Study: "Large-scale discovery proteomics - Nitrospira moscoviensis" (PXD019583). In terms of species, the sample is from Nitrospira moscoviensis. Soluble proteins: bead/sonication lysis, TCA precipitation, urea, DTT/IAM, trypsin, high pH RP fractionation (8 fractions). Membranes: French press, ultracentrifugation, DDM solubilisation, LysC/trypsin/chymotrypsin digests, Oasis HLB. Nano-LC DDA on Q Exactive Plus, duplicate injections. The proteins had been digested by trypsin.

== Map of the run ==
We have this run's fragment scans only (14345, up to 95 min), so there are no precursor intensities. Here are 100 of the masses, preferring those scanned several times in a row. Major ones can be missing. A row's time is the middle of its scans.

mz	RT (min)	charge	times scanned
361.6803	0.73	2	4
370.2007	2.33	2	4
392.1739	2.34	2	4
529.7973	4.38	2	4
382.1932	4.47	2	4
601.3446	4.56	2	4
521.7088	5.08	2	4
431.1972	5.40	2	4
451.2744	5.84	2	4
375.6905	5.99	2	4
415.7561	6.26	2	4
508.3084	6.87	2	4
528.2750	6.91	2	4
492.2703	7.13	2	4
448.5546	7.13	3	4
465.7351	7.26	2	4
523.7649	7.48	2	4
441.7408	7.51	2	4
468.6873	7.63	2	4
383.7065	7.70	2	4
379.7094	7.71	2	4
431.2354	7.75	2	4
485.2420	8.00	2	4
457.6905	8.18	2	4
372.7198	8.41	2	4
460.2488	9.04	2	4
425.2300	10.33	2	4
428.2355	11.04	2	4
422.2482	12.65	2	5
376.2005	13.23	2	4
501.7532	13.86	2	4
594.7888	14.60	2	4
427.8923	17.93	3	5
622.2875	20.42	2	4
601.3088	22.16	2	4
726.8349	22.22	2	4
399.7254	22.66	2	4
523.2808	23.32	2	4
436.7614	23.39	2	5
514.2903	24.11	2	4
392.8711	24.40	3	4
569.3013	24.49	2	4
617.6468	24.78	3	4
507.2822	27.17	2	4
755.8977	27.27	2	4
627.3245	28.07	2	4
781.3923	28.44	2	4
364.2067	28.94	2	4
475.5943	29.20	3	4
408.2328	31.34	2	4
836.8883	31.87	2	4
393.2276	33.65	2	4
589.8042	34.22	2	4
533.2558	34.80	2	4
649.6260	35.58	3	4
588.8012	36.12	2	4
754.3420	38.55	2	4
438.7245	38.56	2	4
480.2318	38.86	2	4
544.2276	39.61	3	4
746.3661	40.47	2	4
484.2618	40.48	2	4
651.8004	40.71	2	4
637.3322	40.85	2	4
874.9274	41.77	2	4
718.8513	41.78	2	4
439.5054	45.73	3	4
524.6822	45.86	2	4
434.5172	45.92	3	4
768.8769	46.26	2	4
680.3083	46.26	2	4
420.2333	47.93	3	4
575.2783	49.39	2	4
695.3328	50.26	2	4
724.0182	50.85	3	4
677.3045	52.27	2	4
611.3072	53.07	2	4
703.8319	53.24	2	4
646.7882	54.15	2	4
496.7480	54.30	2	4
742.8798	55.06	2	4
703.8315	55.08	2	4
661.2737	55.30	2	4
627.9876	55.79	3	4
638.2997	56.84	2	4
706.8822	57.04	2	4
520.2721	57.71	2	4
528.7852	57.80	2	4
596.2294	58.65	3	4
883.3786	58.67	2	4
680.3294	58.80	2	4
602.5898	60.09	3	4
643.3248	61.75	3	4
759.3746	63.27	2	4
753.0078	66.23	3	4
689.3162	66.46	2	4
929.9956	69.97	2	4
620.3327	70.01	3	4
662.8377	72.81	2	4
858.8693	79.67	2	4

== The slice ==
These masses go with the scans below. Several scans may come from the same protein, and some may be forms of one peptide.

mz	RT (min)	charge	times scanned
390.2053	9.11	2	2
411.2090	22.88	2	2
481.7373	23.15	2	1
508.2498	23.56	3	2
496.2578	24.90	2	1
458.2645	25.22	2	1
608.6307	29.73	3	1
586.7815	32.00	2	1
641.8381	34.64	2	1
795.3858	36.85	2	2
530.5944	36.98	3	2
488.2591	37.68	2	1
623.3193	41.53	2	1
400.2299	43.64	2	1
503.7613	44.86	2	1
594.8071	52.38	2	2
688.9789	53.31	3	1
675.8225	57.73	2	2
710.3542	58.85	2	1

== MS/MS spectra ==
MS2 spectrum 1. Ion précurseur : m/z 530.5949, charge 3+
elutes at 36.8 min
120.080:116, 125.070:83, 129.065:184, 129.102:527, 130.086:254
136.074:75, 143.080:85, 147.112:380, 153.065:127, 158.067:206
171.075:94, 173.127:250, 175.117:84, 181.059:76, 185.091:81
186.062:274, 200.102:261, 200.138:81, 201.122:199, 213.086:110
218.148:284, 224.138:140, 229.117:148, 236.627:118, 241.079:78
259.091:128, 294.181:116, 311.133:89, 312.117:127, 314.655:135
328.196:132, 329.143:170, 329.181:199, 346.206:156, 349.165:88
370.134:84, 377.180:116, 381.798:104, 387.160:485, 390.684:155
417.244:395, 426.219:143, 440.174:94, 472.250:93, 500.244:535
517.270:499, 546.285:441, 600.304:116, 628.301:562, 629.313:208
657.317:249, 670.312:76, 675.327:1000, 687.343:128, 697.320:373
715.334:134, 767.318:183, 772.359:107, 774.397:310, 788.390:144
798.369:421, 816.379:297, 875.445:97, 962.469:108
Matches:
1. DRDLQSTVEEAQAK (confidence 0.99)
Protein: Putative Heavy metal efflux pump, CzcA family, Acriflavine resistance protein B (NITMOv2_2410, A0A0K2GCY9)
Fragment ions:
120.080:116 "none", 125.070:83 "none", 129.065:184 "none", 129.102:527 "y1-H2O", 130.086:254 "y1-NH3"
136.074:75 "none", 143.080:85 "none", 147.112:380 "y1", 153.065:127 "none", 158.067:206 "none"
171.075:94 "none", 173.127:250 "none", 175.117:84 "none", 181.059:76 "none", 185.091:81 "none"
186.062:274 "none", 200.102:261 "AQ internal", 200.138:81 "y2-H2O", 201.122:199 "y2-NH3", 213.086:110 "none"
218.148:284 "y2", 224.138:140 "none", 229.117:148 "DL internal", 236.627:118 "none", 241.079:78 "EE-H2O internal"
259.091:128 "EE internal", 294.181:116 "none", 311.133:89 "EAQ-H2O internal", 312.117:127 "none", 314.655:135 "b5++"
328.196:132 "y3-H2O", 329.143:170 "EAQ internal", 329.181:199 "y3-NH3", 346.206:156 "y3", 349.165:88 "b6-H2O++"
370.134:84 "b3-NH3", 377.180:116 "none", 381.798:104 "none", 387.160:485 "b3", 390.684:155 "none"
417.244:395 "y4", 426.219:143 "none", 440.174:94 "none", 472.250:93 "a4", 500.244:535 "b4"
517.270:499 "none", 546.285:441 "y5", 600.304:116 "a5", 628.301:562 "b5", 629.313:208 "none"
657.317:249 "y6-H2O", 670.312:76 "none", 675.327:1000 "y6", 687.343:128 "a6", 697.320:373 "b6-H2O"
715.334:134 "b6", 767.318:183 "none", 772.359:107 "none", 774.397:310 "y7", 788.390:144 "a7"
798.369:421 "b7-H2O", 816.379:297 "b7", 875.445:97 "y8", 962.469:108 "y9"

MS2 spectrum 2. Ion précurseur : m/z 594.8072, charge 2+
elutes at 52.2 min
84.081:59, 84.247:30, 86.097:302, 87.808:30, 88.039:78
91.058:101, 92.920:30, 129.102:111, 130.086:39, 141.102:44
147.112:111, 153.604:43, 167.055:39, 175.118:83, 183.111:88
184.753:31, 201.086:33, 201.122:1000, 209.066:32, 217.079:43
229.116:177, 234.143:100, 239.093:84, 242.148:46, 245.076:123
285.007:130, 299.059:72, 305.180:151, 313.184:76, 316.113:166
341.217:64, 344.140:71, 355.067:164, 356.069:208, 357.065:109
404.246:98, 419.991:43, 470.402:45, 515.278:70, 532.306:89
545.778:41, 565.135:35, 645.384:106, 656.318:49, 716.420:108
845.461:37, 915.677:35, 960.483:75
Matches:
1. DLDEAIQVASK (confidence 0.99)
Protein: YCII-related domain-containing protein (NITMOv2_0940, A0A0K2G928)
Fragment ions:
84.081:59 "imm(K-NH3)", 84.247:30 "none", 86.097:302 "imm(L/I)", 87.808:30 "none", 88.039:78 "a1"
91.058:101 "none", 92.920:30 "none", 129.102:111 "y1-H2O", 130.086:39 "y1-NH3", 141.102:44 "none"
147.112:111 "y1", 153.604:43 "none", 167.055:39 "none", 175.118:83 "none", 183.111:88 "none"
184.753:31 "none", 201.086:33 "EA internal", 201.122:1000 "a2", 209.066:32 "none", 217.079:43 "DE-CO internal"
229.116:177 "b2", 234.143:100 "y2", 239.093:84 "none", 242.148:46 "IQ internal", 245.076:123 "DE internal"
285.007:130 "none", 299.059:72 "none", 305.180:151 "y3", 313.184:76 "AIQ internal", 316.113:166 "DEA internal"
341.217:64 "IQV internal", 344.140:71 "b3", 355.067:164 "none", 356.069:208 "none", 357.065:109 "none"
404.246:98 "y4", 419.991:43 "none", 470.402:45 "none", 515.278:70 "y5-NH3", 532.306:89 "y5"
545.778:41 "none", 565.135:35 "none", 645.384:106 "y6", 656.318:49 "none", 716.420:108 "y7"
845.461:37 "y8", 915.677:35 "none", 960.483:75 "y9"

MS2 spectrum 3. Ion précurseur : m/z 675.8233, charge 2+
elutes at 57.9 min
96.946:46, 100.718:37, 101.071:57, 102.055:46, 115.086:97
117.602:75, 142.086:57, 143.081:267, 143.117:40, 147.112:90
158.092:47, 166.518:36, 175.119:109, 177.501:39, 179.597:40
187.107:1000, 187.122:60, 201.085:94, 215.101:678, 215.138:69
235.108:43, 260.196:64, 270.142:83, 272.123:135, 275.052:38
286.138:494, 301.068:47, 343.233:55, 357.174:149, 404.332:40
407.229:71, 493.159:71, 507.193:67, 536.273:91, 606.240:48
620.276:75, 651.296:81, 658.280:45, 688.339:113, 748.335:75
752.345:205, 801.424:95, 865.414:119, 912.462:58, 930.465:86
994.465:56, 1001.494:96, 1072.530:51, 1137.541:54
Matches:
1. DVAAELTDEM(ox)IK (confidence 0.99)
Protein: Lipoprotein (NITMOv2_2289, A0A0K2GCM1)
Fragment ions:
96.946:46 "none", 100.718:37 "none", 101.071:57 "none", 102.055:46 "imm(E)", 115.086:97 "AA-CO internal"
117.602:75 "none", 142.086:57 "none", 143.081:267 "AA internal", 143.117:40 "none", 147.112:90 "y1"
158.092:47 "none", 166.518:36 "none", 175.119:109 "none", 177.501:39 "none", 179.597:40 "none"
187.107:1000 "a2", 187.122:60 "none", 201.085:94 "AE internal", 215.101:678 "b2", 215.138:69 "LT internal"
235.108:43 "none", 260.196:64 "y2", 270.142:83 "none", 272.123:135 "AAE internal", 275.052:38 "none"
286.138:494 "b3", 301.068:47 "none", 343.233:55 "y3-CH4SO", 357.174:149 "b4", 404.332:40 "none"
407.229:71 "y3", 493.159:71 "TDEM(ox) internal", 507.193:67 "none", 536.273:91 "y4", 606.240:48 "none"
620.276:75 "none", 651.296:81 "y5", 658.280:45 "none", 688.339:113 "none", 748.335:75 "none"
752.345:205 "y6", 801.424:95 "none", 865.414:119 "none", 912.462:58 "none", 930.465:86 "none"
994.465:56 "y8", 1001.494:96 "none", 1072.530:51 "none", 1137.541:54 "none"

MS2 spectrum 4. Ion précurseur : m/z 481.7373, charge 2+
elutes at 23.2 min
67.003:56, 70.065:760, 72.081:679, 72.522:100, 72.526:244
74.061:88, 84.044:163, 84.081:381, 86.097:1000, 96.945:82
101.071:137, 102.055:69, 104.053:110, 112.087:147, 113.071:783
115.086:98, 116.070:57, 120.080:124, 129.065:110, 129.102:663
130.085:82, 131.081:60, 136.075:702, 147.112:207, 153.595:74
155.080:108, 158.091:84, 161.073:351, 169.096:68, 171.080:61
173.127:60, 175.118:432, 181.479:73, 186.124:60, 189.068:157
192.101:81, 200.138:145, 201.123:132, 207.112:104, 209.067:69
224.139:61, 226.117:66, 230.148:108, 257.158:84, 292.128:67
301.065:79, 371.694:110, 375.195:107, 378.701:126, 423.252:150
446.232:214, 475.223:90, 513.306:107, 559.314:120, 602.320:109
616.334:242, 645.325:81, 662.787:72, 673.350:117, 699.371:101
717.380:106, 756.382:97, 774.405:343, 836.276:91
Matches:
1. GMGTGLAAER (confidence 0.99)
Protein: Arginine biosynthesis bifunctional protein ArgJ (argJ, A0A0K2GBD1)
Fragment ions:
67.003:56 "none", 70.065:760 "none", 72.081:679 "none", 72.522:100 "none", 72.526:244 "none"
74.061:88 "imm(T)", 84.044:163 "imm(E-H2O)", 84.081:381 "none", 86.097:1000 "imm(L/I)", 96.945:82 "none"
101.071:137 "none", 102.055:69 "imm(E)", 104.053:110 "imm(M)", 112.087:147 "imm(R-NH3)", 113.071:783 "none"
115.086:98 "none", 116.070:57 "none", 120.080:124 "none", 129.065:110 "none", 129.102:663 "none"
130.085:82 "none", 131.081:60 "none", 136.075:702 "none", 147.112:207 "none", 153.595:74 "none"
155.080:108 "none", 158.091:84 "y1-NH3", 161.073:351 "a2", 169.096:68 "none", 171.080:61 "none"
173.127:60 "none", 175.118:432 "y1", 181.479:73 "none", 186.124:60 "none", 189.068:157 "b2"
192.101:81 "none", 200.138:145 "none", 201.123:132 "none", 207.112:104 "none", 209.067:69 "none"
224.139:61 "none", 226.117:66 "none", 230.148:108 "none", 257.158:84 "none", 292.128:67 "none"
301.065:79 "none", 371.694:110 "none", 375.195:107 "y3", 378.701:126 "y8-H2O++", 423.252:150 "none"
446.232:214 "y4", 475.223:90 "none", 513.306:107 "none", 559.314:120 "y5", 602.320:109 "none"
616.334:242 "y6", 645.325:81 "none", 662.787:72 "none", 673.350:117 "none", 699.371:101 "y7-H2O"
717.380:106 "y7", 756.382:97 "none", 774.405:343 "y8", 836.276:91 "none"

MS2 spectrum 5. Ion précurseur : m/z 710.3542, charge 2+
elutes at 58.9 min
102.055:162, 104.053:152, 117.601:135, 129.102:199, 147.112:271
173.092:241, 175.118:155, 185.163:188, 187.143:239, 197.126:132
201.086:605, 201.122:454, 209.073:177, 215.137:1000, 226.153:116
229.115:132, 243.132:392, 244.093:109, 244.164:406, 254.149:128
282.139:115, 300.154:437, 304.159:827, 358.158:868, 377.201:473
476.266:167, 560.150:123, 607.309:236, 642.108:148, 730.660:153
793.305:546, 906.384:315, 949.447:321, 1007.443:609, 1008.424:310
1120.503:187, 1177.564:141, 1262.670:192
Matches:
1. LEDIENVMVTEK (confidence 0.90)
Protein: Putative Heavy metal efflux pump, CzcA family, Acriflavine resistance protein B (NITMOv2_2410, A0A0K2GCY9)
Fragment ions:
102.055:162 "imm(E)", 104.053:152 "imm(M)", 117.601:135 "none", 129.102:199 "y1-H2O", 147.112:271 "y1"
173.092:241 "none", 175.118:155 "none", 185.163:188 "none", 187.143:239 "none", 197.126:132 "none"
201.086:605 "none", 201.122:454 "none", 209.073:177 "none", 215.137:1000 "a2", 226.153:116 "none"
229.115:132 "none", 243.132:392 "b2", 244.093:109 "none", 244.164:406 "none", 254.149:128 "none"
282.139:115 "none", 300.154:437 "none", 304.159:827 "none", 358.158:868 "b3", 377.201:473 "y3"
476.266:167 "y4", 560.150:123 "none", 607.309:236 "y5", 642.108:148 "none", 730.660:153 "none"
793.305:546 "none", 906.384:315 "none", 949.447:321 "none", 1007.443:609 "none", 1008.424:310 "none"
1120.503:187 "none", 1177.564:141 "y10", 1262.670:192 "none"

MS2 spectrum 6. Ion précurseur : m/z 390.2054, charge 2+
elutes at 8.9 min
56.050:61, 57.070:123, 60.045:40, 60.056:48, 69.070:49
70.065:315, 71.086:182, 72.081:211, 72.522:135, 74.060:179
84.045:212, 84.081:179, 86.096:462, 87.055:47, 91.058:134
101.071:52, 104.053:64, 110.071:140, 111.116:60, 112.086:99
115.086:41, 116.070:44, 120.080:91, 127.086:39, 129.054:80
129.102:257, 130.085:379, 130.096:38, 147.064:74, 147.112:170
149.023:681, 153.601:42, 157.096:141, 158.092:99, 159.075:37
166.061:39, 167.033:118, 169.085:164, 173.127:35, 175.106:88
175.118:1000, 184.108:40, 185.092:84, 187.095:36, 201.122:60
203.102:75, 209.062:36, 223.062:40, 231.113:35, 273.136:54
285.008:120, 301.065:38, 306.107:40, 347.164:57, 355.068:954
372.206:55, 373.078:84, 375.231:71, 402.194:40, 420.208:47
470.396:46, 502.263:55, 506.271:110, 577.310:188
Matches:
1. TTAMTVR (confidence 0.90)
Protein: Arginine biosynthesis bifunctional protein ArgJ (argJ, A0A0K2GBD1)
Fragment ions:
56.050:61 "none", 57.070:123 "none", 60.045:40 "none", 60.056:48 "none", 69.070:49 "none"
70.065:315 "none", 71.086:182 "none", 72.081:211 "imm(V)", 72.522:135 "none", 74.060:179 "a1"
84.045:212 "none", 84.081:179 "none", 86.096:462 "none", 87.055:47 "none", 91.058:134 "none"
101.071:52 "none", 104.053:64 "imm(M)", 110.071:140 "none", 111.116:60 "none", 112.086:99 "imm(R-NH3)"
115.086:41 "none", 116.070:44 "none", 120.080:91 "none", 127.086:39 "none", 129.054:80 "none"
129.102:257 "none", 130.085:379 "none", 130.096:38 "none", 147.064:74 "none", 147.112:170 "none"
149.023:681 "none", 153.601:42 "none", 157.096:141 "none", 158.092:99 "y1-NH3", 159.075:37 "none"
166.061:39 "none", 167.033:118 "none", 169.085:164 "none", 173.127:35 "none", 175.106:88 "a2"
175.118:1000 "y1", 184.108:40 "none", 185.092:84 "b2-H2O", 187.095:36 "none", 201.122:60 "none"
203.102:75 "b2", 209.062:36 "none", 223.062:40 "none", 231.113:35 "none", 273.136:54 "none"
285.008:120 "none", 301.065:38 "none", 306.107:40 "none", 347.164:57 "none", 355.068:954 "none"
372.206:55 "none", 373.078:84 "none", 375.231:71 "y3", 402.194:40 "none", 420.208:47 "none"
470.396:46 "none", 502.263:55 "none", 506.271:110 "y4", 577.310:188 "y5"

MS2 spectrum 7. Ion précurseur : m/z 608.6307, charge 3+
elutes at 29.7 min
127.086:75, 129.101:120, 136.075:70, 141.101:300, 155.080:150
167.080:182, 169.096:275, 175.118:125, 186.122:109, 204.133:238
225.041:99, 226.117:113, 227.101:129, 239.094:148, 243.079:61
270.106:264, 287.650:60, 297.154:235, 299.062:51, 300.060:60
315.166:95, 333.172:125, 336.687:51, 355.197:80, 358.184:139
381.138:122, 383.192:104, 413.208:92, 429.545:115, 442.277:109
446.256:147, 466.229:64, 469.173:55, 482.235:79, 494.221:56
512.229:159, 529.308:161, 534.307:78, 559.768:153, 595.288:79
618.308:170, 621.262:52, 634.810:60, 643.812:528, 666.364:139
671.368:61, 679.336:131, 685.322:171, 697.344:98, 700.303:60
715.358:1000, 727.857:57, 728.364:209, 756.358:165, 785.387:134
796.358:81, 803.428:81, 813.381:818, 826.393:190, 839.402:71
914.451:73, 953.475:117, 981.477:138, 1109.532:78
Matches:
1. LDRDGQAGPAQPGDLEGK (confidence 0.99)
Protein: Cytochrome c-type biogenesis protein H Ig-like domain-containing protein (NITMOv2_1744, A0A0K2GBB5)
Fragment ions:
127.086:75 "GP-CO internal", 129.101:120 "y1-H2O", 136.075:70 "none", 141.101:300 "PA-CO internal", 155.080:150 "GP internal"
167.080:182 "none", 169.096:275 "PA internal", 175.118:125 "none", 186.122:109 "y2-H2O", 204.133:238 "y2"
225.041:99 "none", 226.117:113 "QP internal", 227.101:129 "none", 239.094:148 "none", 243.079:61 "none"
270.106:264 "PGD internal", 287.650:60 "none", 297.154:235 "PAQ internal", 299.062:51 "none", 300.060:60 "none"
315.166:95 "y3-H2O", 333.172:125 "y3", 336.687:51 "none", 355.197:80 "none", 358.184:139 "y7++"
381.138:122 "none", 383.192:104 "PGDL internal", 413.208:92 "y8-H2O++", 429.545:115 "none", 442.277:109 "none"
446.256:147 "y4", 466.229:64 "none", 469.173:55 "none", 482.235:79 "b4-H2O", 494.221:56 "none"
512.229:159 "PGDLE internal", 529.308:161 "none", 534.307:78 "none", 559.768:153 "none", 595.288:79 "b12-NH3++"
618.308:170 "y6", 621.262:52 "none", 634.810:60 "none", 643.812:528 "none", 666.364:139 "none"
671.368:61 "none", 679.336:131 "none", 685.322:171 "b6", 697.344:98 "y7-H2O", 700.303:60 "none"
715.358:1000 "y7", 727.857:57 "none", 728.364:209 "a7", 756.358:165 "b7", 785.387:134 "a8"
796.358:81 "b8-NH3", 803.428:81 "none", 813.381:818 "b8", 826.393:190 "y8-NH3", 839.402:71 "b17++"
914.451:73 "y9", 953.475:117 "a10", 981.477:138 "b10", 1109.532:78 "b11"

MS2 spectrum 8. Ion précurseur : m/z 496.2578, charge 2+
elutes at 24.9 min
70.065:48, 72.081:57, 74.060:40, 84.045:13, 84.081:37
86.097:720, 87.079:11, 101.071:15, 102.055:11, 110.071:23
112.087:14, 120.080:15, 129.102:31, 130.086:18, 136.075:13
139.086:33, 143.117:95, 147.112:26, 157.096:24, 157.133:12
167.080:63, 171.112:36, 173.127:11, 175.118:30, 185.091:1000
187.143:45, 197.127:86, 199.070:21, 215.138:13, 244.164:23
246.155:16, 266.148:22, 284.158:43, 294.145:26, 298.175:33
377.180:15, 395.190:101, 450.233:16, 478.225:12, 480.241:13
Matches:
1. AVEIEGVM(ox)K (confidence 0.95)
Protein: Putative Heavy metal efflux pump, CzcA family, Acriflavine resistance protein B (NITMOv2_2410, A0A0K2GCY9)
Fragment ions:
70.065:48 "none", 72.081:57 "imm(V)", 74.060:40 "none", 84.045:13 "imm(E-H2O)", 84.081:37 "imm(K-NH3)"
86.097:720 "imm(L/I)", 87.079:11 "none", 101.071:15 "none", 102.055:11 "imm(E)", 110.071:23 "none"
112.087:14 "none", 120.080:15 "none", 129.102:31 "y1-H2O", 130.086:18 "y1-NH3", 136.075:13 "none"
139.086:33 "none", 143.117:95 "a2", 147.112:26 "y1", 157.096:24 "none", 157.133:12 "none"
167.080:63 "none", 171.112:36 "b2", 173.127:11 "none", 175.118:30 "none", 185.091:1000 "none"
187.143:45 "none", 197.127:86 "none", 199.070:21 "none", 215.138:13 "none", 244.164:23 "none"
246.155:16 "none", 266.148:22 "none", 284.158:43 "none", 294.145:26 "y2", 298.175:33 "none"
377.180:15 "none", 395.190:101 "none", 450.233:16 "y4", 478.225:12 "none", 480.241:13 "none"

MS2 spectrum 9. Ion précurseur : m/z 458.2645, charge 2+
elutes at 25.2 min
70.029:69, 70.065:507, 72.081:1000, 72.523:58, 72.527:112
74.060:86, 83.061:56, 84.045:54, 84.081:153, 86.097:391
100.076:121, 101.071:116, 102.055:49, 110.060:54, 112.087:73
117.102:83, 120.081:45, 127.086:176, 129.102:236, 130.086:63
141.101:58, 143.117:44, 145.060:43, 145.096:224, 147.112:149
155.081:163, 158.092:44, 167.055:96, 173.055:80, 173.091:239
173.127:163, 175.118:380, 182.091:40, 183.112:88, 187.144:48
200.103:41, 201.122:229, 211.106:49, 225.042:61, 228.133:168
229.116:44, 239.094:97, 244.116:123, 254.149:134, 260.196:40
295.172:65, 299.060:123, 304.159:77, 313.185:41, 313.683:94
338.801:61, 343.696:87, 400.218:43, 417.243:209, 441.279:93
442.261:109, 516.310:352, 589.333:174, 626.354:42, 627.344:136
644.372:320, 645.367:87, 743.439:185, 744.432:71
Matches:
1. ATVQVLER (confidence 0.99)
Protein: a variant or close relative of Putative Fe-S oxidoreductase (NITMOv2_4340, A0A0K2GIF4)
Fragment ions:
70.029:69 "none", 70.065:507 "none", 72.081:1000 "imm(V)", 72.523:58 "none", 72.527:112 "none"
74.060:86 "imm(T)", 83.061:56 "none", 84.045:54 "imm(E-H2O)", 84.081:153 "none", 86.097:391 "imm(L/I)"
100.076:121 "none", 101.071:116 "imm(Q)", 102.055:49 "imm(E)", 110.060:54 "none", 112.087:73 "imm(R-NH3)"
117.102:83 "none", 120.081:45 "none", 127.086:176 "none", 129.102:236 "none", 130.086:63 "none"
141.101:58 "none", 143.117:44 "none", 145.060:43 "none", 145.096:224 "a2", 147.112:149 "none"
155.081:163 "b2-H2O", 158.092:44 "y1-NH3", 167.055:96 "none", 173.055:80 "none", 173.091:239 "b2"
173.127:163 "TV-CO internal", 175.118:380 "y1", 182.091:40 "none", 183.112:88 "TV-H2O internal", 187.144:48 "none"
200.103:41 "none", 201.122:229 "TV internal", 211.106:49 "none", 225.042:61 "none", 228.133:168 "VQ internal"
229.116:44 "none", 239.094:97 "none", 244.116:123 "none", 254.149:134 "b3-H2O", 260.196:40 "none"
295.172:65 "none", 299.060:123 "none", 304.159:77 "y2", 313.185:41 "none", 313.683:94 "y5-H2O++"
338.801:61 "none", 343.696:87 "none", 400.218:43 "b4", 417.243:209 "y3", 441.279:93 "none"
442.261:109 "none", 516.310:352 "y4", 589.333:174 "none", 626.354:42 "y5-H2O", 627.344:136 "y5-NH3"
644.372:320 "y5", 645.367:87 "none", 743.439:185 "y6", 744.432:71 "none"

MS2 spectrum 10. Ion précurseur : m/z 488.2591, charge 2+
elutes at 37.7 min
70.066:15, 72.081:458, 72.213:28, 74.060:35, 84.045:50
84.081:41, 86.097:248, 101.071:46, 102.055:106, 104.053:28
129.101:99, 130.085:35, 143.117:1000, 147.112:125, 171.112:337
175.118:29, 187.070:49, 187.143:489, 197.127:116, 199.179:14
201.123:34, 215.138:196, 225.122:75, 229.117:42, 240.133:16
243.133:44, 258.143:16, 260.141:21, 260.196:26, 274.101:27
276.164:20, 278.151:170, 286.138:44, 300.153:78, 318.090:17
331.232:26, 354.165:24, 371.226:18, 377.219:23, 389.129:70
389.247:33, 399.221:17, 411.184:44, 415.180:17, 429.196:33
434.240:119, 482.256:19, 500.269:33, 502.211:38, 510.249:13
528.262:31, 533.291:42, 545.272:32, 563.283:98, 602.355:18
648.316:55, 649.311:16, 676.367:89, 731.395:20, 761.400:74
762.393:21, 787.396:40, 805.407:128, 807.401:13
Relative to scan 8, the neutral mass is about 16.00 Da lighter. Recurring here: that scan's b2 and y1. Shifted by that mass: that scan's y2 to 278.15, y4 to 434.24.
Matches:
1. AVEIEGVMK (confidence 0.99)
Protein: Putative Heavy metal efflux pump, CzcA family, Acriflavine resistance protein B (NITMOv2_2410, A0A0K2GCY9)
Fragment ions:
70.066:15 "none", 72.081:458 "imm(V)", 72.213:28 "none", 74.060:35 "none", 84.045:50 "imm(E-H2O)"
84.081:41 "imm(K-NH3)", 86.097:248 "imm(L/I)", 101.071:46 "none", 102.055:106 "imm(E)", 104.053:28 "imm(M)"
129.101:99 "y1-H2O", 130.085:35 "y1-NH3", 143.117:1000 "a2", 147.112:125 "y1", 171.112:337 "b2"
175.118:29 "none", 187.070:49 "EG internal", 187.143:489 "none", 197.127:116 "none", 199.179:14 "none"
201.123:34 "VE-CO internal", 215.138:196 "EI-CO internal", 225.122:75 "EI-H2O internal", 229.117:42 "VE internal", 240.133:16 "none"
243.133:44 "EI internal", 258.143:16 "none", 260.141:21 "y2-H2O", 260.196:26 "none", 274.101:27 "none"
276.164:20 "none", 278.151:170 "y2", 286.138:44 "EGV internal", 300.153:78 "b3", 318.090:17 "none"
331.232:26 "none", 354.165:24 "none", 371.226:18 "none", 377.219:23 "y3", 389.129:70 "none"
389.247:33 "none", 399.221:17 "IEGV internal", 411.184:44 "none", 415.180:17 "none", 429.196:33 "EIEG internal"
434.240:119 "y4", 482.256:19 "none", 500.269:33 "none", 502.211:38 "none", 510.249:13 "none"
528.262:31 "none", 533.291:42 "none", 545.272:32 "y5-H2O", 563.283:98 "y5", 602.355:18 "none"
648.316:55 "none", 649.311:16 "none", 676.367:89 "y6", 731.395:20 "none", 761.400:74 "none"
762.393:21 "none", 787.396:40 "y7-H2O", 805.407:128 "y7", 807.401:13 "none"

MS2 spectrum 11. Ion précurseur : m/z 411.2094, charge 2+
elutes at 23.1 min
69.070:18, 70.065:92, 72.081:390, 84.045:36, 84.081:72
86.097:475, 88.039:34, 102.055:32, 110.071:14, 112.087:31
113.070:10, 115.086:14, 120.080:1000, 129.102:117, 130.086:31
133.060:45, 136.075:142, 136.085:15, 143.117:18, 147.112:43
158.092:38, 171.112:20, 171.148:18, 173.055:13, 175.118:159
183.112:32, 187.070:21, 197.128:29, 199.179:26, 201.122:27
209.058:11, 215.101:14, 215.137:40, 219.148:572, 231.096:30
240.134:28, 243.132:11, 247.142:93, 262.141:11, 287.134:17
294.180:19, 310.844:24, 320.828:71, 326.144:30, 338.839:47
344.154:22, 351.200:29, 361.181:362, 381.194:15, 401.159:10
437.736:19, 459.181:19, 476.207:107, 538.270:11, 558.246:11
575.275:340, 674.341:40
Matches:
1. FVVN(deam)GER (confidence 0.99)
Protein: CBM20 domain-containing protein (NITMOv2_3879, A0A0K2GH50)
Fragment ions:
69.070:18 "none", 70.065:92 "none", 72.081:390 "imm(V)", 84.045:36 "imm(E-H2O)", 84.081:72 "none"
86.097:475 "none", 88.039:34 "none", 102.055:32 "imm(E)", 110.071:14 "none", 112.087:31 "imm(R-NH3)"
113.070:10 "none", 115.086:14 "none", 120.080:1000 "imm(F)", 129.102:117 "none", 130.086:31 "none"
133.060:45 "none", 136.075:142 "none", 136.085:15 "none", 143.117:18 "none", 147.112:43 "none"
158.092:38 "y1-NH3", 171.112:20 "none", 171.148:18 "none", 173.055:13 "N(deam)G internal", 175.118:159 "y1"
183.112:32 "none", 187.070:21 "GE internal", 197.128:29 "none", 199.179:26 "none", 201.122:27 "none"
209.058:11 "none", 215.101:14 "VN(deam) internal", 215.137:40 "none", 219.148:572 "a2", 231.096:30 "none"
240.134:28 "none", 243.132:11 "none", 247.142:93 "b2", 262.141:11 "none", 287.134:17 "y2-NH3"
294.180:19 "none", 310.844:24 "none", 320.828:71 "none", 326.144:30 "none", 338.839:47 "none"
344.154:22 "y3-NH3", 351.200:29 "none", 361.181:362 "y3", 381.194:15 "none", 401.159:10 "none"
437.736:19 "none", 459.181:19 "y4-NH3", 476.207:107 "y4", 538.270:11 "none", 558.246:11 "y5-NH3"
575.275:340 "y5", 674.341:40 "y6"

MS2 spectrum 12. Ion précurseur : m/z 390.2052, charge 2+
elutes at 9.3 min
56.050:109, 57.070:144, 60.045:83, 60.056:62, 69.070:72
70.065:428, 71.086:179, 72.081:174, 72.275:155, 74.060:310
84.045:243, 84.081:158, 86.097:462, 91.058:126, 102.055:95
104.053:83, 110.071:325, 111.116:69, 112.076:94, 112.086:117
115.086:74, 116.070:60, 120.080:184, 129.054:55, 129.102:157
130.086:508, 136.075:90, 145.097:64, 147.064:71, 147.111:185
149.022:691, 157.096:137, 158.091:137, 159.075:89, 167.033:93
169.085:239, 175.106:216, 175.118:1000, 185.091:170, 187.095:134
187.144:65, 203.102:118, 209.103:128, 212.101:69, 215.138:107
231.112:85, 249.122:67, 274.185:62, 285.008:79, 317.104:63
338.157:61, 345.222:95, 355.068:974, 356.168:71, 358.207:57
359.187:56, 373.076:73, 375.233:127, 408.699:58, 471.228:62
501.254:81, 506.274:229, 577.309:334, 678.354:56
Same precursor as scan 6 and at about the same time. The peaks in common include that scan's b2, y1, y3, y4 and y5.
Matches:
1. TTAMTVR (confidence 0.99)
Protein: Arginine biosynthesis bifunctional protein ArgJ (argJ, A0A0K2GBD1)
Fragment ions:
56.050:109 "none", 57.070:144 "none", 60.045:83 "none", 60.056:62 "none", 69.070:72 "none"
70.065:428 "none", 71.086:179 "none", 72.081:174 "imm(V)", 72.275:155 "none", 74.060:310 "a1"
84.045:243 "none", 84.081:158 "none", 86.097:462 "none", 91.058:126 "none", 102.055:95 "none"
104.053:83 "imm(M)", 110.071:325 "none", 111.116:69 "none", 112.076:94 "none", 112.086:117 "imm(R-NH3)"
115.086:74 "none", 116.070:60 "none", 120.080:184 "none", 129.054:55 "none", 129.102:157 "none"
130.086:508 "none", 136.075:90 "none", 145.097:64 "none", 147.064:71 "none", 147.111:185 "none"
149.022:691 "none", 157.096:137 "none", 158.091:137 "y1-NH3", 159.075:89 "none", 167.033:93 "none"
169.085:239 "none", 175.106:216 "a2", 175.118:1000 "y1", 185.091:170 "b2-H2O", 187.095:134 "none"
187.144:65 "none", 203.102:118 "b2", 209.103:128 "none", 212.101:69 "none", 215.138:107 "none"
231.112:85 "none", 249.122:67 "none", 274.185:62 "y2", 285.008:79 "none", 317.104:63 "none"
338.157:61 "none", 345.222:95 "none", 355.068:974 "none", 356.168:71 "none", 358.207:57 "y3-NH3"
359.187:56 "none", 373.076:73 "none", 375.233:127 "y3", 408.699:58 "none", 471.228:62 "none"
501.254:81 "none", 506.274:229 "y4", 577.309:334 "y5", 678.354:56 "y6"

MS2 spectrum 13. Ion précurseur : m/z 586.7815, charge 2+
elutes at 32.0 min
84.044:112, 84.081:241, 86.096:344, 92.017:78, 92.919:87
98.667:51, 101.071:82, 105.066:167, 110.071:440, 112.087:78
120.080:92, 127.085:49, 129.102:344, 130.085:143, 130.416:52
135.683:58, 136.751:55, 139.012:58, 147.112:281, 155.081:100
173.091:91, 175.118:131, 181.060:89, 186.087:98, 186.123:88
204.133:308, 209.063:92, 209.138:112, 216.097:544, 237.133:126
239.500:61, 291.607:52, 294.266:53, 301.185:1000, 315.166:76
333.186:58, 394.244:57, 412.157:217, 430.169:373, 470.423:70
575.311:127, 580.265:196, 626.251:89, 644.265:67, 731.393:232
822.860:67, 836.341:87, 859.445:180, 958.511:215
Matches:
1. EYHVDIDPGK (confidence 0.98)
Protein: Putative Heavy metal efflux pump, CzcA family, Acriflavine resistance protein B (NITMOv2_2410, A0A0K2GCY9)
Fragment ions:
84.044:112 "imm(E-H2O)", 84.081:241 "imm(K-NH3)", 86.096:344 "imm(L/I)", 92.017:78 "none", 92.919:87 "none"
98.667:51 "none", 101.071:82 "none", 105.066:167 "none", 110.071:440 "imm(H)", 112.087:78 "none"
120.080:92 "none", 127.085:49 "PG-CO internal", 129.102:344 "y1-H2O", 130.085:143 "y1-NH3", 130.416:52 "none"
135.683:58 "none", 136.751:55 "none", 139.012:58 "none", 147.112:281 "y1", 155.081:100 "PG internal"
173.091:91 "none", 175.118:131 "none", 181.060:89 "none", 186.087:98 "none", 186.123:88 "y2-H2O"
204.133:308 "y2", 209.063:92 "none", 209.138:112 "HV-CO internal", 216.097:544 "none", 237.133:126 "HV internal"
239.500:61 "none", 291.607:52 "none", 294.266:53 "none", 301.185:1000 "y3", 315.166:76 "none"
333.186:58 "none", 394.244:57 "none", 412.157:217 "b3-H2O", 430.169:373 "b3", 470.423:70 "none"
575.311:127 "none", 580.265:196 "none", 626.251:89 "b5-H2O", 644.265:67 "b5", 731.393:232 "none"
822.860:67 "none", 836.341:87 "none", 859.445:180 "none", 958.511:215 "none"

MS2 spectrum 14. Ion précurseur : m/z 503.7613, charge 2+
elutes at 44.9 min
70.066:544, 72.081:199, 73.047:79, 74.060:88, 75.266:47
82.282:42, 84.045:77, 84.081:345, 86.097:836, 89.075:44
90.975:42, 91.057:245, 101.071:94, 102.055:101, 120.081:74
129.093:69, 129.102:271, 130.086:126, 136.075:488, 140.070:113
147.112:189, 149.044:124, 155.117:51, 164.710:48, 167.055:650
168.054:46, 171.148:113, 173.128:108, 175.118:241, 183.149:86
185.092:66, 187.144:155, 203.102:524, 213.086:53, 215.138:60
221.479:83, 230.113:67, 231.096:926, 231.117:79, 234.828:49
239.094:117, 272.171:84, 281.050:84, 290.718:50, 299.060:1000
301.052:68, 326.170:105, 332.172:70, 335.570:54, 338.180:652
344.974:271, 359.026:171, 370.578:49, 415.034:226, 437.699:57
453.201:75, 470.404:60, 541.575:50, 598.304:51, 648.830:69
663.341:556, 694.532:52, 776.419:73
Matches:
1. TEIPLDYR (confidence 0.99)
Protein: Putative ABC transporter, auxiliary component, ATP-dependent toluene efflux transporter (NITMOv2_0724, A0A0K2G898)
Fragment ions:
70.066:544 "imm(P)", 72.081:199 "none", 73.047:79 "none", 74.060:88 "a1", 75.266:47 "none"
82.282:42 "none", 84.045:77 "imm(E-H2O)", 84.081:345 "none", 86.097:836 "imm(L/I)", 89.075:44 "none"
90.975:42 "none", 91.057:245 "none", 101.071:94 "none", 102.055:101 "imm(E)", 120.081:74 "none"
129.093:69 "none", 129.102:271 "none", 130.086:126 "none", 136.075:488 "imm(Y)", 140.070:113 "none"
147.112:189 "none", 149.044:124 "none", 155.117:51 "none", 164.710:48 "none", 167.055:650 "none"
168.054:46 "none", 171.148:113 "none", 173.128:108 "none", 175.118:241 "y1", 183.149:86 "none"
185.092:66 "none", 187.144:155 "none", 203.102:524 "a2", 213.086:53 "b2-H2O", 215.138:60 "none"
221.479:83 "none", 230.113:67 "none", 231.096:926 "b2", 231.117:79 "none", 234.828:49 "none"
239.094:117 "none", 272.171:84 "none", 281.050:84 "none", 290.718:50 "none", 299.060:1000 "none"
301.052:68 "none", 326.170:105 "b3-H2O", 332.172:70 "y5++", 335.570:54 "none", 338.180:652 "y2"
344.974:271 "none", 359.026:171 "none", 370.578:49 "none", 415.034:226 "none", 437.699:57 "none"
453.201:75 "y3", 470.404:60 "none", 541.575:50 "none", 598.304:51 "none", 648.830:69 "none"
663.341:556 "y5", 694.532:52 "none", 776.419:73 "y6"

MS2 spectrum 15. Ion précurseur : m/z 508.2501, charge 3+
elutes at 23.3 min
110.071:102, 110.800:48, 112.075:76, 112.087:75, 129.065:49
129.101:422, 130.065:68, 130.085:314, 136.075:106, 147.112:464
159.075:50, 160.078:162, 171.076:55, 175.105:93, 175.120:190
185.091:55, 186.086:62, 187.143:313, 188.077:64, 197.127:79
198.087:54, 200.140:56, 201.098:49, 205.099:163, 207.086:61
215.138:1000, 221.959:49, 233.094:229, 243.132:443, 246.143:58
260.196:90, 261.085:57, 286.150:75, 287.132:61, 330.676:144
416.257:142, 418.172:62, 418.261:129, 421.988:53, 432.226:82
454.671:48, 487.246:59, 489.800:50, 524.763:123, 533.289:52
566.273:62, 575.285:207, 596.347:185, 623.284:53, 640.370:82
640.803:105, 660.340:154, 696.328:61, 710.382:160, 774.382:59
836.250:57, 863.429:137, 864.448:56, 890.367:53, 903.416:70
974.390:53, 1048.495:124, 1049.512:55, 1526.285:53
Matches:
1. LEMTGQSDKDSAIK (confidence 0.99)
Protein: Lipoprotein (NITMOv2_2289, A0A0K2GCM1)
Fragment ions:
110.071:102 "none", 110.800:48 "none", 112.075:76 "none", 112.087:75 "none", 129.065:49 "none"
129.101:422 "y1-H2O", 130.065:68 "none", 130.085:314 "y1-NH3", 136.075:106 "none", 147.112:464 "y1"
159.075:50 "none", 160.078:162 "none", 171.076:55 "none", 175.105:93 "none", 175.120:190 "none"
185.091:55 "none", 186.086:62 "none", 187.143:313 "none", 188.077:64 "none", 197.127:79 "none"
198.087:54 "none", 200.140:56 "none", 201.098:49 "none", 205.099:163 "none", 207.086:61 "none"
215.138:1000 "a2", 221.959:49 "none", 233.094:229 "none", 243.132:443 "b2", 246.143:58 "none"
260.196:90 "y2", 261.085:57 "none", 286.150:75 "none", 287.132:61 "TGQ internal", 330.676:144 "none"
416.257:142 "none", 418.172:62 "MTGQ internal", 418.261:129 "y4", 421.988:53 "none", 432.226:82 "y8++"
454.671:48 "none", 487.246:59 "y9-H2O++", 489.800:50 "none", 524.763:123 "y10++", 533.289:52 "y5"
566.273:62 "y11-H2O++", 575.285:207 "y11++", 596.347:185 "none", 623.284:53 "b12-H2O++", 640.370:82 "none"
640.803:105 "y12++", 660.340:154 "none", 696.328:61 "y13-H2O++", 710.382:160 "none", 774.382:59 "none"
836.250:57 "none", 863.429:137 "y8", 864.448:56 "none", 890.367:53 "none", 903.416:70 "none"
974.390:53 "none", 1048.495:124 "none", 1049.512:55 "none", 1526.285:53 "none"

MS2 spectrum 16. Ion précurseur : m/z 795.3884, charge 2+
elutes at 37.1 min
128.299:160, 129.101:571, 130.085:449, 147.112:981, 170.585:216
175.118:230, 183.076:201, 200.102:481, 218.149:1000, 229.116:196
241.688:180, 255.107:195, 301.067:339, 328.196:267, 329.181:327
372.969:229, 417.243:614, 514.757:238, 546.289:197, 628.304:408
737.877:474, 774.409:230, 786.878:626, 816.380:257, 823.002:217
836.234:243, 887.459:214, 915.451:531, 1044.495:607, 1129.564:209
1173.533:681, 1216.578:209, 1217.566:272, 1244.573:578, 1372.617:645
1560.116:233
Same neutral mass as scan 1, at another charge and at about the same time. Shared peaks include scan 1's b5, b7, y1, y2, y4 and y5.
Matches:
1. DRDLQSTVEEAQAK (confidence 0.99)
Protein: Putative Heavy metal efflux pump, CzcA family, Acriflavine resistance protein B (NITMOv2_2410, A0A0K2GCY9)
Fragment ions:
128.299:160 "none", 129.101:571 "y1-H2O", 130.085:449 "y1-NH3", 147.112:981 "y1", 170.585:216 "none"
175.118:230 "none", 183.076:201 "none", 200.102:481 "AQ internal", 218.149:1000 "y2", 229.116:196 "DL internal"
241.688:180 "none", 255.107:195 "b2-NH3", 301.067:339 "none", 328.196:267 "y3-H2O", 329.181:327 "y3-NH3"
372.969:229 "none", 417.243:614 "y4", 514.757:238 "none", 546.289:197 "y5", 628.304:408 "b5"
737.877:474 "y13++", 774.409:230 "none", 786.878:626 "p-NH3++", 816.380:257 "b7", 823.002:217 "none"
836.234:243 "none", 887.459:214 "a8", 915.451:531 "b8", 1044.495:607 "b9", 1129.564:209 "none"
1173.533:681 "b10", 1216.578:209 "a11", 1217.566:272 "none", 1244.573:578 "b11", 1372.617:645 "b12"
1560.116:233 "none"

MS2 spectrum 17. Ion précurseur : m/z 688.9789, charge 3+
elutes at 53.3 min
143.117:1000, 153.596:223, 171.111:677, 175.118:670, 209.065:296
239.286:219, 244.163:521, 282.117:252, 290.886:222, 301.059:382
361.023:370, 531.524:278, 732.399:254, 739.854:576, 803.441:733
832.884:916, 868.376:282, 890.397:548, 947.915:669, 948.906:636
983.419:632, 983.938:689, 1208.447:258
Matches:
1. VADDGEGMSREDAPLAFER (confidence 0.90)
Protein: DNA mismatch repair protein MutL (mutL, A0A0K2GGW3)
Fragment ions:
143.117:1000 "a2", 153.596:223 "none", 171.111:677 "b2", 175.118:670 "y1", 209.065:296 "none"
239.286:219 "none", 244.163:521 "none", 282.117:252 "none", 290.886:222 "none", 301.059:382 "none"
361.023:370 "none", 531.524:278 "none", 732.399:254 "y6", 739.854:576 "y13++", 803.441:733 "y7"
832.884:916 "y15++", 868.376:282 "none", 890.397:548 "y16++", 947.915:669 "y17++", 948.906:636 "none"
983.419:632 "y18++", 983.938:689 "none", 1208.447:258 "none"

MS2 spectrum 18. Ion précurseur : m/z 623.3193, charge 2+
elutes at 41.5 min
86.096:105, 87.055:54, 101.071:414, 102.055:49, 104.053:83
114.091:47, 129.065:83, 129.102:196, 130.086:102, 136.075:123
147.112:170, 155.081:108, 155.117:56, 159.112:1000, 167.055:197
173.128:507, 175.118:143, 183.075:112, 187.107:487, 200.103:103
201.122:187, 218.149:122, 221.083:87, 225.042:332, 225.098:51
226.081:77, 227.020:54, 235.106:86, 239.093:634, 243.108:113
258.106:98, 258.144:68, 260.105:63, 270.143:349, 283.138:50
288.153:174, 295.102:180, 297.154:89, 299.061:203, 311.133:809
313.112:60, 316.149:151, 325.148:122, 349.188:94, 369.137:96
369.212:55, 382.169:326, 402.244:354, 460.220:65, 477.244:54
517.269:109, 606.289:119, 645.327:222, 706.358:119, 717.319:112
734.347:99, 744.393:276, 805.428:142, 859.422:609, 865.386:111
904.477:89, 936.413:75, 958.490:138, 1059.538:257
Matches:
1. SVTVDVQDGGLR (confidence 0.99)
Protein: DNA mismatch repair protein MutL (mutL, A0A0K2GGW3)
Fragment ions:
86.096:105 "imm(L/I)", 87.055:54 "none", 101.071:414 "imm(Q)", 102.055:49 "none", 104.053:83 "none"
114.091:47 "none", 129.065:83 "none", 129.102:196 "none", 130.086:102 "none", 136.075:123 "none"
147.112:170 "none", 155.081:108 "none", 155.117:56 "none", 159.112:1000 "a2", 167.055:197 "none"
173.128:507 "none", 175.118:143 "y1", 183.075:112 "none", 187.107:487 "b2", 200.103:103 "none"
201.122:187 "none", 218.149:122 "none", 221.083:87 "none", 225.042:332 "none", 225.098:51 "none"
226.081:77 "none", 227.020:54 "none", 235.106:86 "none", 239.093:634 "none", 243.108:113 "none"
258.106:98 "none", 258.144:68 "none", 260.105:63 "none", 270.143:349 "b3-H2O", 283.138:50 "none"
288.153:174 "b3", 295.102:180 "none", 297.154:89 "none", 299.061:203 "none", 311.133:809 "none"
313.112:60 "none", 316.149:151 "TVD internal", 325.148:122 "none", 349.188:94 "none", 369.137:96 "none"
369.212:55 "b4-H2O", 382.169:326 "none", 402.244:354 "y4", 460.220:65 "none", 477.244:54 "none"
517.269:109 "y5", 606.289:119 "none", 645.327:222 "y6", 706.358:119 "none", 717.319:112 "none"
734.347:99 "none", 744.393:276 "y7", 805.428:142 "none", 859.422:609 "y8", 865.386:111 "none"
904.477:89 "none", 936.413:75 "none", 958.490:138 "y9", 1059.538:257 "y10"

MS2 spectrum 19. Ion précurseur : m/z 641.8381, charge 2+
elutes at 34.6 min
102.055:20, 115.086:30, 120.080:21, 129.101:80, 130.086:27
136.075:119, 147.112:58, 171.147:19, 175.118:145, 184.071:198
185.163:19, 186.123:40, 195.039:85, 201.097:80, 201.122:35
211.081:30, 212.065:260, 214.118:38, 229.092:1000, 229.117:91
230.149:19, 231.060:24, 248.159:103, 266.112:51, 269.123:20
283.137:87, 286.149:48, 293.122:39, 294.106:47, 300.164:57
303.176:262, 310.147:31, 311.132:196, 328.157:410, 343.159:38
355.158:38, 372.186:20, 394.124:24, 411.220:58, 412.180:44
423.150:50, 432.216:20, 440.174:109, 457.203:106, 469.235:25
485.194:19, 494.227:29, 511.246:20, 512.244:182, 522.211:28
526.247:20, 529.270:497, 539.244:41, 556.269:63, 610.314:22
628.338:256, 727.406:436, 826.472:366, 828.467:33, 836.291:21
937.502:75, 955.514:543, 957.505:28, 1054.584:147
Matches:
1. NNVEVVVPEQR (confidence 0.99)
Protein: Putative Fe-S oxidoreductase (NITMOv2_4340, A0A0K2GIF4)
Fragment ions:
102.055:20 "imm(E)", 115.086:30 "none", 120.080:21 "none", 129.101:80 "none", 130.086:27 "none"
136.075:119 "none", 147.112:58 "none", 171.147:19 "none", 175.118:145 "y1", 184.071:198 "none"
185.163:19 "none", 186.123:40 "NV-CO internal", 195.039:85 "none", 201.097:80 "a2", 201.122:35 "VE-CO internal"
211.081:30 "b2-H2O", 212.065:260 "b2-NH3", 214.118:38 "NV internal", 229.092:1000 "b2", 229.117:91 "VE internal"
230.149:19 "none", 231.060:24 "none", 248.159:103 "none", 266.112:51 "none", 269.123:20 "none"
283.137:87 "none", 286.149:48 "y2-NH3", 293.122:39 "none", 294.106:47 "none", 300.164:57 "a3"
303.176:262 "y2", 310.147:31 "b3-H2O", 311.132:196 "b3-NH3", 328.157:410 "b3", 343.159:38 "NVE internal"
355.158:38 "PEQ internal", 372.186:20 "none", 394.124:24 "none", 411.220:58 "none", 412.180:44 "none"
423.150:50 "none", 432.216:20 "y3", 440.174:109 "b4-NH3", 457.203:106 "b4", 469.235:25 "none"
485.194:19 "none", 494.227:29 "none", 511.246:20 "none", 512.244:182 "y4-NH3", 522.211:28 "none"
526.247:20 "none", 529.270:497 "y4", 539.244:41 "b5-NH3", 556.269:63 "b5", 610.314:22 "none"
628.338:256 "y5", 727.406:436 "y6", 826.472:366 "y7", 828.467:33 "none", 836.291:21 "none"
937.502:75 "y8-H2O", 955.514:543 "y8", 957.505:28 "none", 1054.584:147 "y9"

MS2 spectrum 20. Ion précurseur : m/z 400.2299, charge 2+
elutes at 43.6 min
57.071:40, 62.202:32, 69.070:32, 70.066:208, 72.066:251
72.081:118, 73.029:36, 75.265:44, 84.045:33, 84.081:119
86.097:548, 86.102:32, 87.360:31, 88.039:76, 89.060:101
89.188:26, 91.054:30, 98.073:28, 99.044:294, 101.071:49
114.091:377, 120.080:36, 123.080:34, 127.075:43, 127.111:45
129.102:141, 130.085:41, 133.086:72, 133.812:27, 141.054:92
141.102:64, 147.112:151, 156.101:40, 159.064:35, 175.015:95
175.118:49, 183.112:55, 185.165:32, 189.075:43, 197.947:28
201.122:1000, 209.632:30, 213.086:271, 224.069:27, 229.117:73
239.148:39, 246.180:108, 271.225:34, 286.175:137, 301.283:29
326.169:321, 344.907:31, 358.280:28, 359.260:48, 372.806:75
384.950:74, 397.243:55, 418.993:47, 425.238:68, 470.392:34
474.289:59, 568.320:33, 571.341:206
Matches:
1. DLPDIVK (confidence 0.99)
Protein: Hydrogenase transcriptional regulatory protein (hoxA, A0A088N9I8)
Fragment ions:
57.071:40 "none", 62.202:32 "none", 69.070:32 "none", 70.066:208 "imm(P)", 72.066:251 "none"
72.081:118 "imm(V)", 73.029:36 "none", 75.265:44 "none", 84.045:33 "none", 84.081:119 "imm(K-NH3)"
86.097:548 "imm(L/I)", 86.102:32 "none", 87.360:31 "none", 88.039:76 "a1", 89.060:101 "none"
89.188:26 "none", 91.054:30 "none", 98.073:28 "none", 99.044:294 "none", 101.071:49 "none"
114.091:377 "none", 120.080:36 "none", 123.080:34 "none", 127.075:43 "none", 127.111:45 "none"
129.102:141 "y1-H2O", 130.085:41 "y1-NH3", 133.086:72 "none", 133.812:27 "none", 141.054:92 "none"
141.102:64 "none", 147.112:151 "y1", 156.101:40 "none", 159.064:35 "none", 175.015:95 "none"
175.118:49 "none", 183.112:55 "none", 185.165:32 "none", 189.075:43 "none", 197.947:28 "none"
201.122:1000 "a2", 209.632:30 "none", 213.086:271 "PD internal", 224.069:27 "none", 229.117:73 "b2"
239.148:39 "none", 246.180:108 "y2", 271.225:34 "none", 286.175:137 "y5++", 301.283:29 "none"
326.169:321 "b3", 344.907:31 "none", 358.280:28 "none", 359.260:48 "y3", 372.806:75 "none"
384.950:74 "none", 397.243:55 "none", 418.993:47 "none", 425.238:68 "PDIV internal", 470.392:34 "none"
474.289:59 "y4", 568.320:33 "none", 571.341:206 "y5"

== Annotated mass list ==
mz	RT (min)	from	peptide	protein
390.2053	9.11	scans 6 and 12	TTAMTVR	argJ
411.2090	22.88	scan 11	FVVN(deam)GER	CBM20 domain-containing protein (A0A0K2GH50)
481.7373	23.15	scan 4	GMGTGLAAER	argJ
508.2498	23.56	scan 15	LEMTGQSDKDSAIK	Lipoprotein (A0A0K2GCM1)
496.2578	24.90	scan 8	AVEIEGVM(ox)K	Putative Heavy metal efflux pump, CzcA family, Acriflavine resistance protein B (A0A0K2GCY9)
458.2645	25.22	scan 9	ATVQVLER	a variant or close relative of Putative Fe-S oxidoreductase (A0A0K2GIF4)
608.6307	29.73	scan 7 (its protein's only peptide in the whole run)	LDRDGQAGPAQPGDLEGK	Cytochrome c-type biogenesis protein H Ig-like domain-containing protein (A0A0K2GBB5) (rests on one peptide)
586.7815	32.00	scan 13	EYHVDIDPGK	Putative Heavy metal efflux pump, CzcA family, Acriflavine resistance protein B (A0A0K2GCY9)
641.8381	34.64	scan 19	NNVEVVVPEQR	Putative Fe-S oxidoreductase (A0A0K2GIF4)
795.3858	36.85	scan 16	DRDLQSTVEEAQAK	Putative Heavy metal efflux pump, CzcA family, Acriflavine resistance protein B (A0A0K2GCY9)
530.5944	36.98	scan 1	DRDLQSTVEEAQAK	Putative Heavy metal efflux pump, CzcA family, Acriflavine resistance protein B (A0A0K2GCY9)
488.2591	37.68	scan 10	AVEIEGVMK	Putative Heavy metal efflux pump, CzcA family, Acriflavine resistance protein B (A0A0K2GCY9)
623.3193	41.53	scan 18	SVTVDVQDGGLR	mutL
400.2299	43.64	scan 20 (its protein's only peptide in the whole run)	DLPDIVK	hoxA (rests on one peptide)
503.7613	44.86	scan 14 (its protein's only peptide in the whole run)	TEIPLDYR	Putative ABC transporter, auxiliary component, ATP-dependent toluene efflux transporter (A0A0K2G898) (rests on one peptide)
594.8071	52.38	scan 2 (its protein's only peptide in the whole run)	DLDEAIQVASK	YCII-related domain-containing protein (A0A0K2G928) (rests on one peptide)
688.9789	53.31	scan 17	VADDGEGMSREDAPLAFER	mutL
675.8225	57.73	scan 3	DVAAELTDEM(ox)IK	Lipoprotein (A0A0K2GCM1)
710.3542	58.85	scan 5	LEDIENVMVTEK	Putative Heavy metal efflux pump, CzcA family, Acriflavine resistance protein B (A0A0K2GCY9)

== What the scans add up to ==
- Scans 1, 5, 8, 10, 13 and 16: 4 peptides of Putative Heavy metal efflux pump, CzcA family, Acriflavine resistance protein B (NITMOv2_2410, A0A0K2GCY9). These scans cover residues 182-191, 236-247, 684-692 and 817-830 of its 1025 residues.
- Scans 3 and 15: 2 peptides of Lipoprotein (NITMOv2_2289, A0A0K2GCM1). These scans cover residues 104-117 and 183-194 of its 205 residues.
- Scans 4, 6 and 12: 2 peptides of Arginine biosynthesis bifunctional protein ArgJ (argJ, A0A0K2GBD1). These scans cover residues 157-163 and 348-357 of its 401 residues.
- Scans 9 and 19: 2 peptides of Putative Fe-S oxidoreductase (NITMOv2_4340, A0A0K2GIF4) or of its close relatives.
- Scans 17 and 18: 2 peptides of DNA mismatch repair protein MutL (mutL, A0A0K2GGW3). These scans cover residues 47-58 and 62-80 of its 593 residues.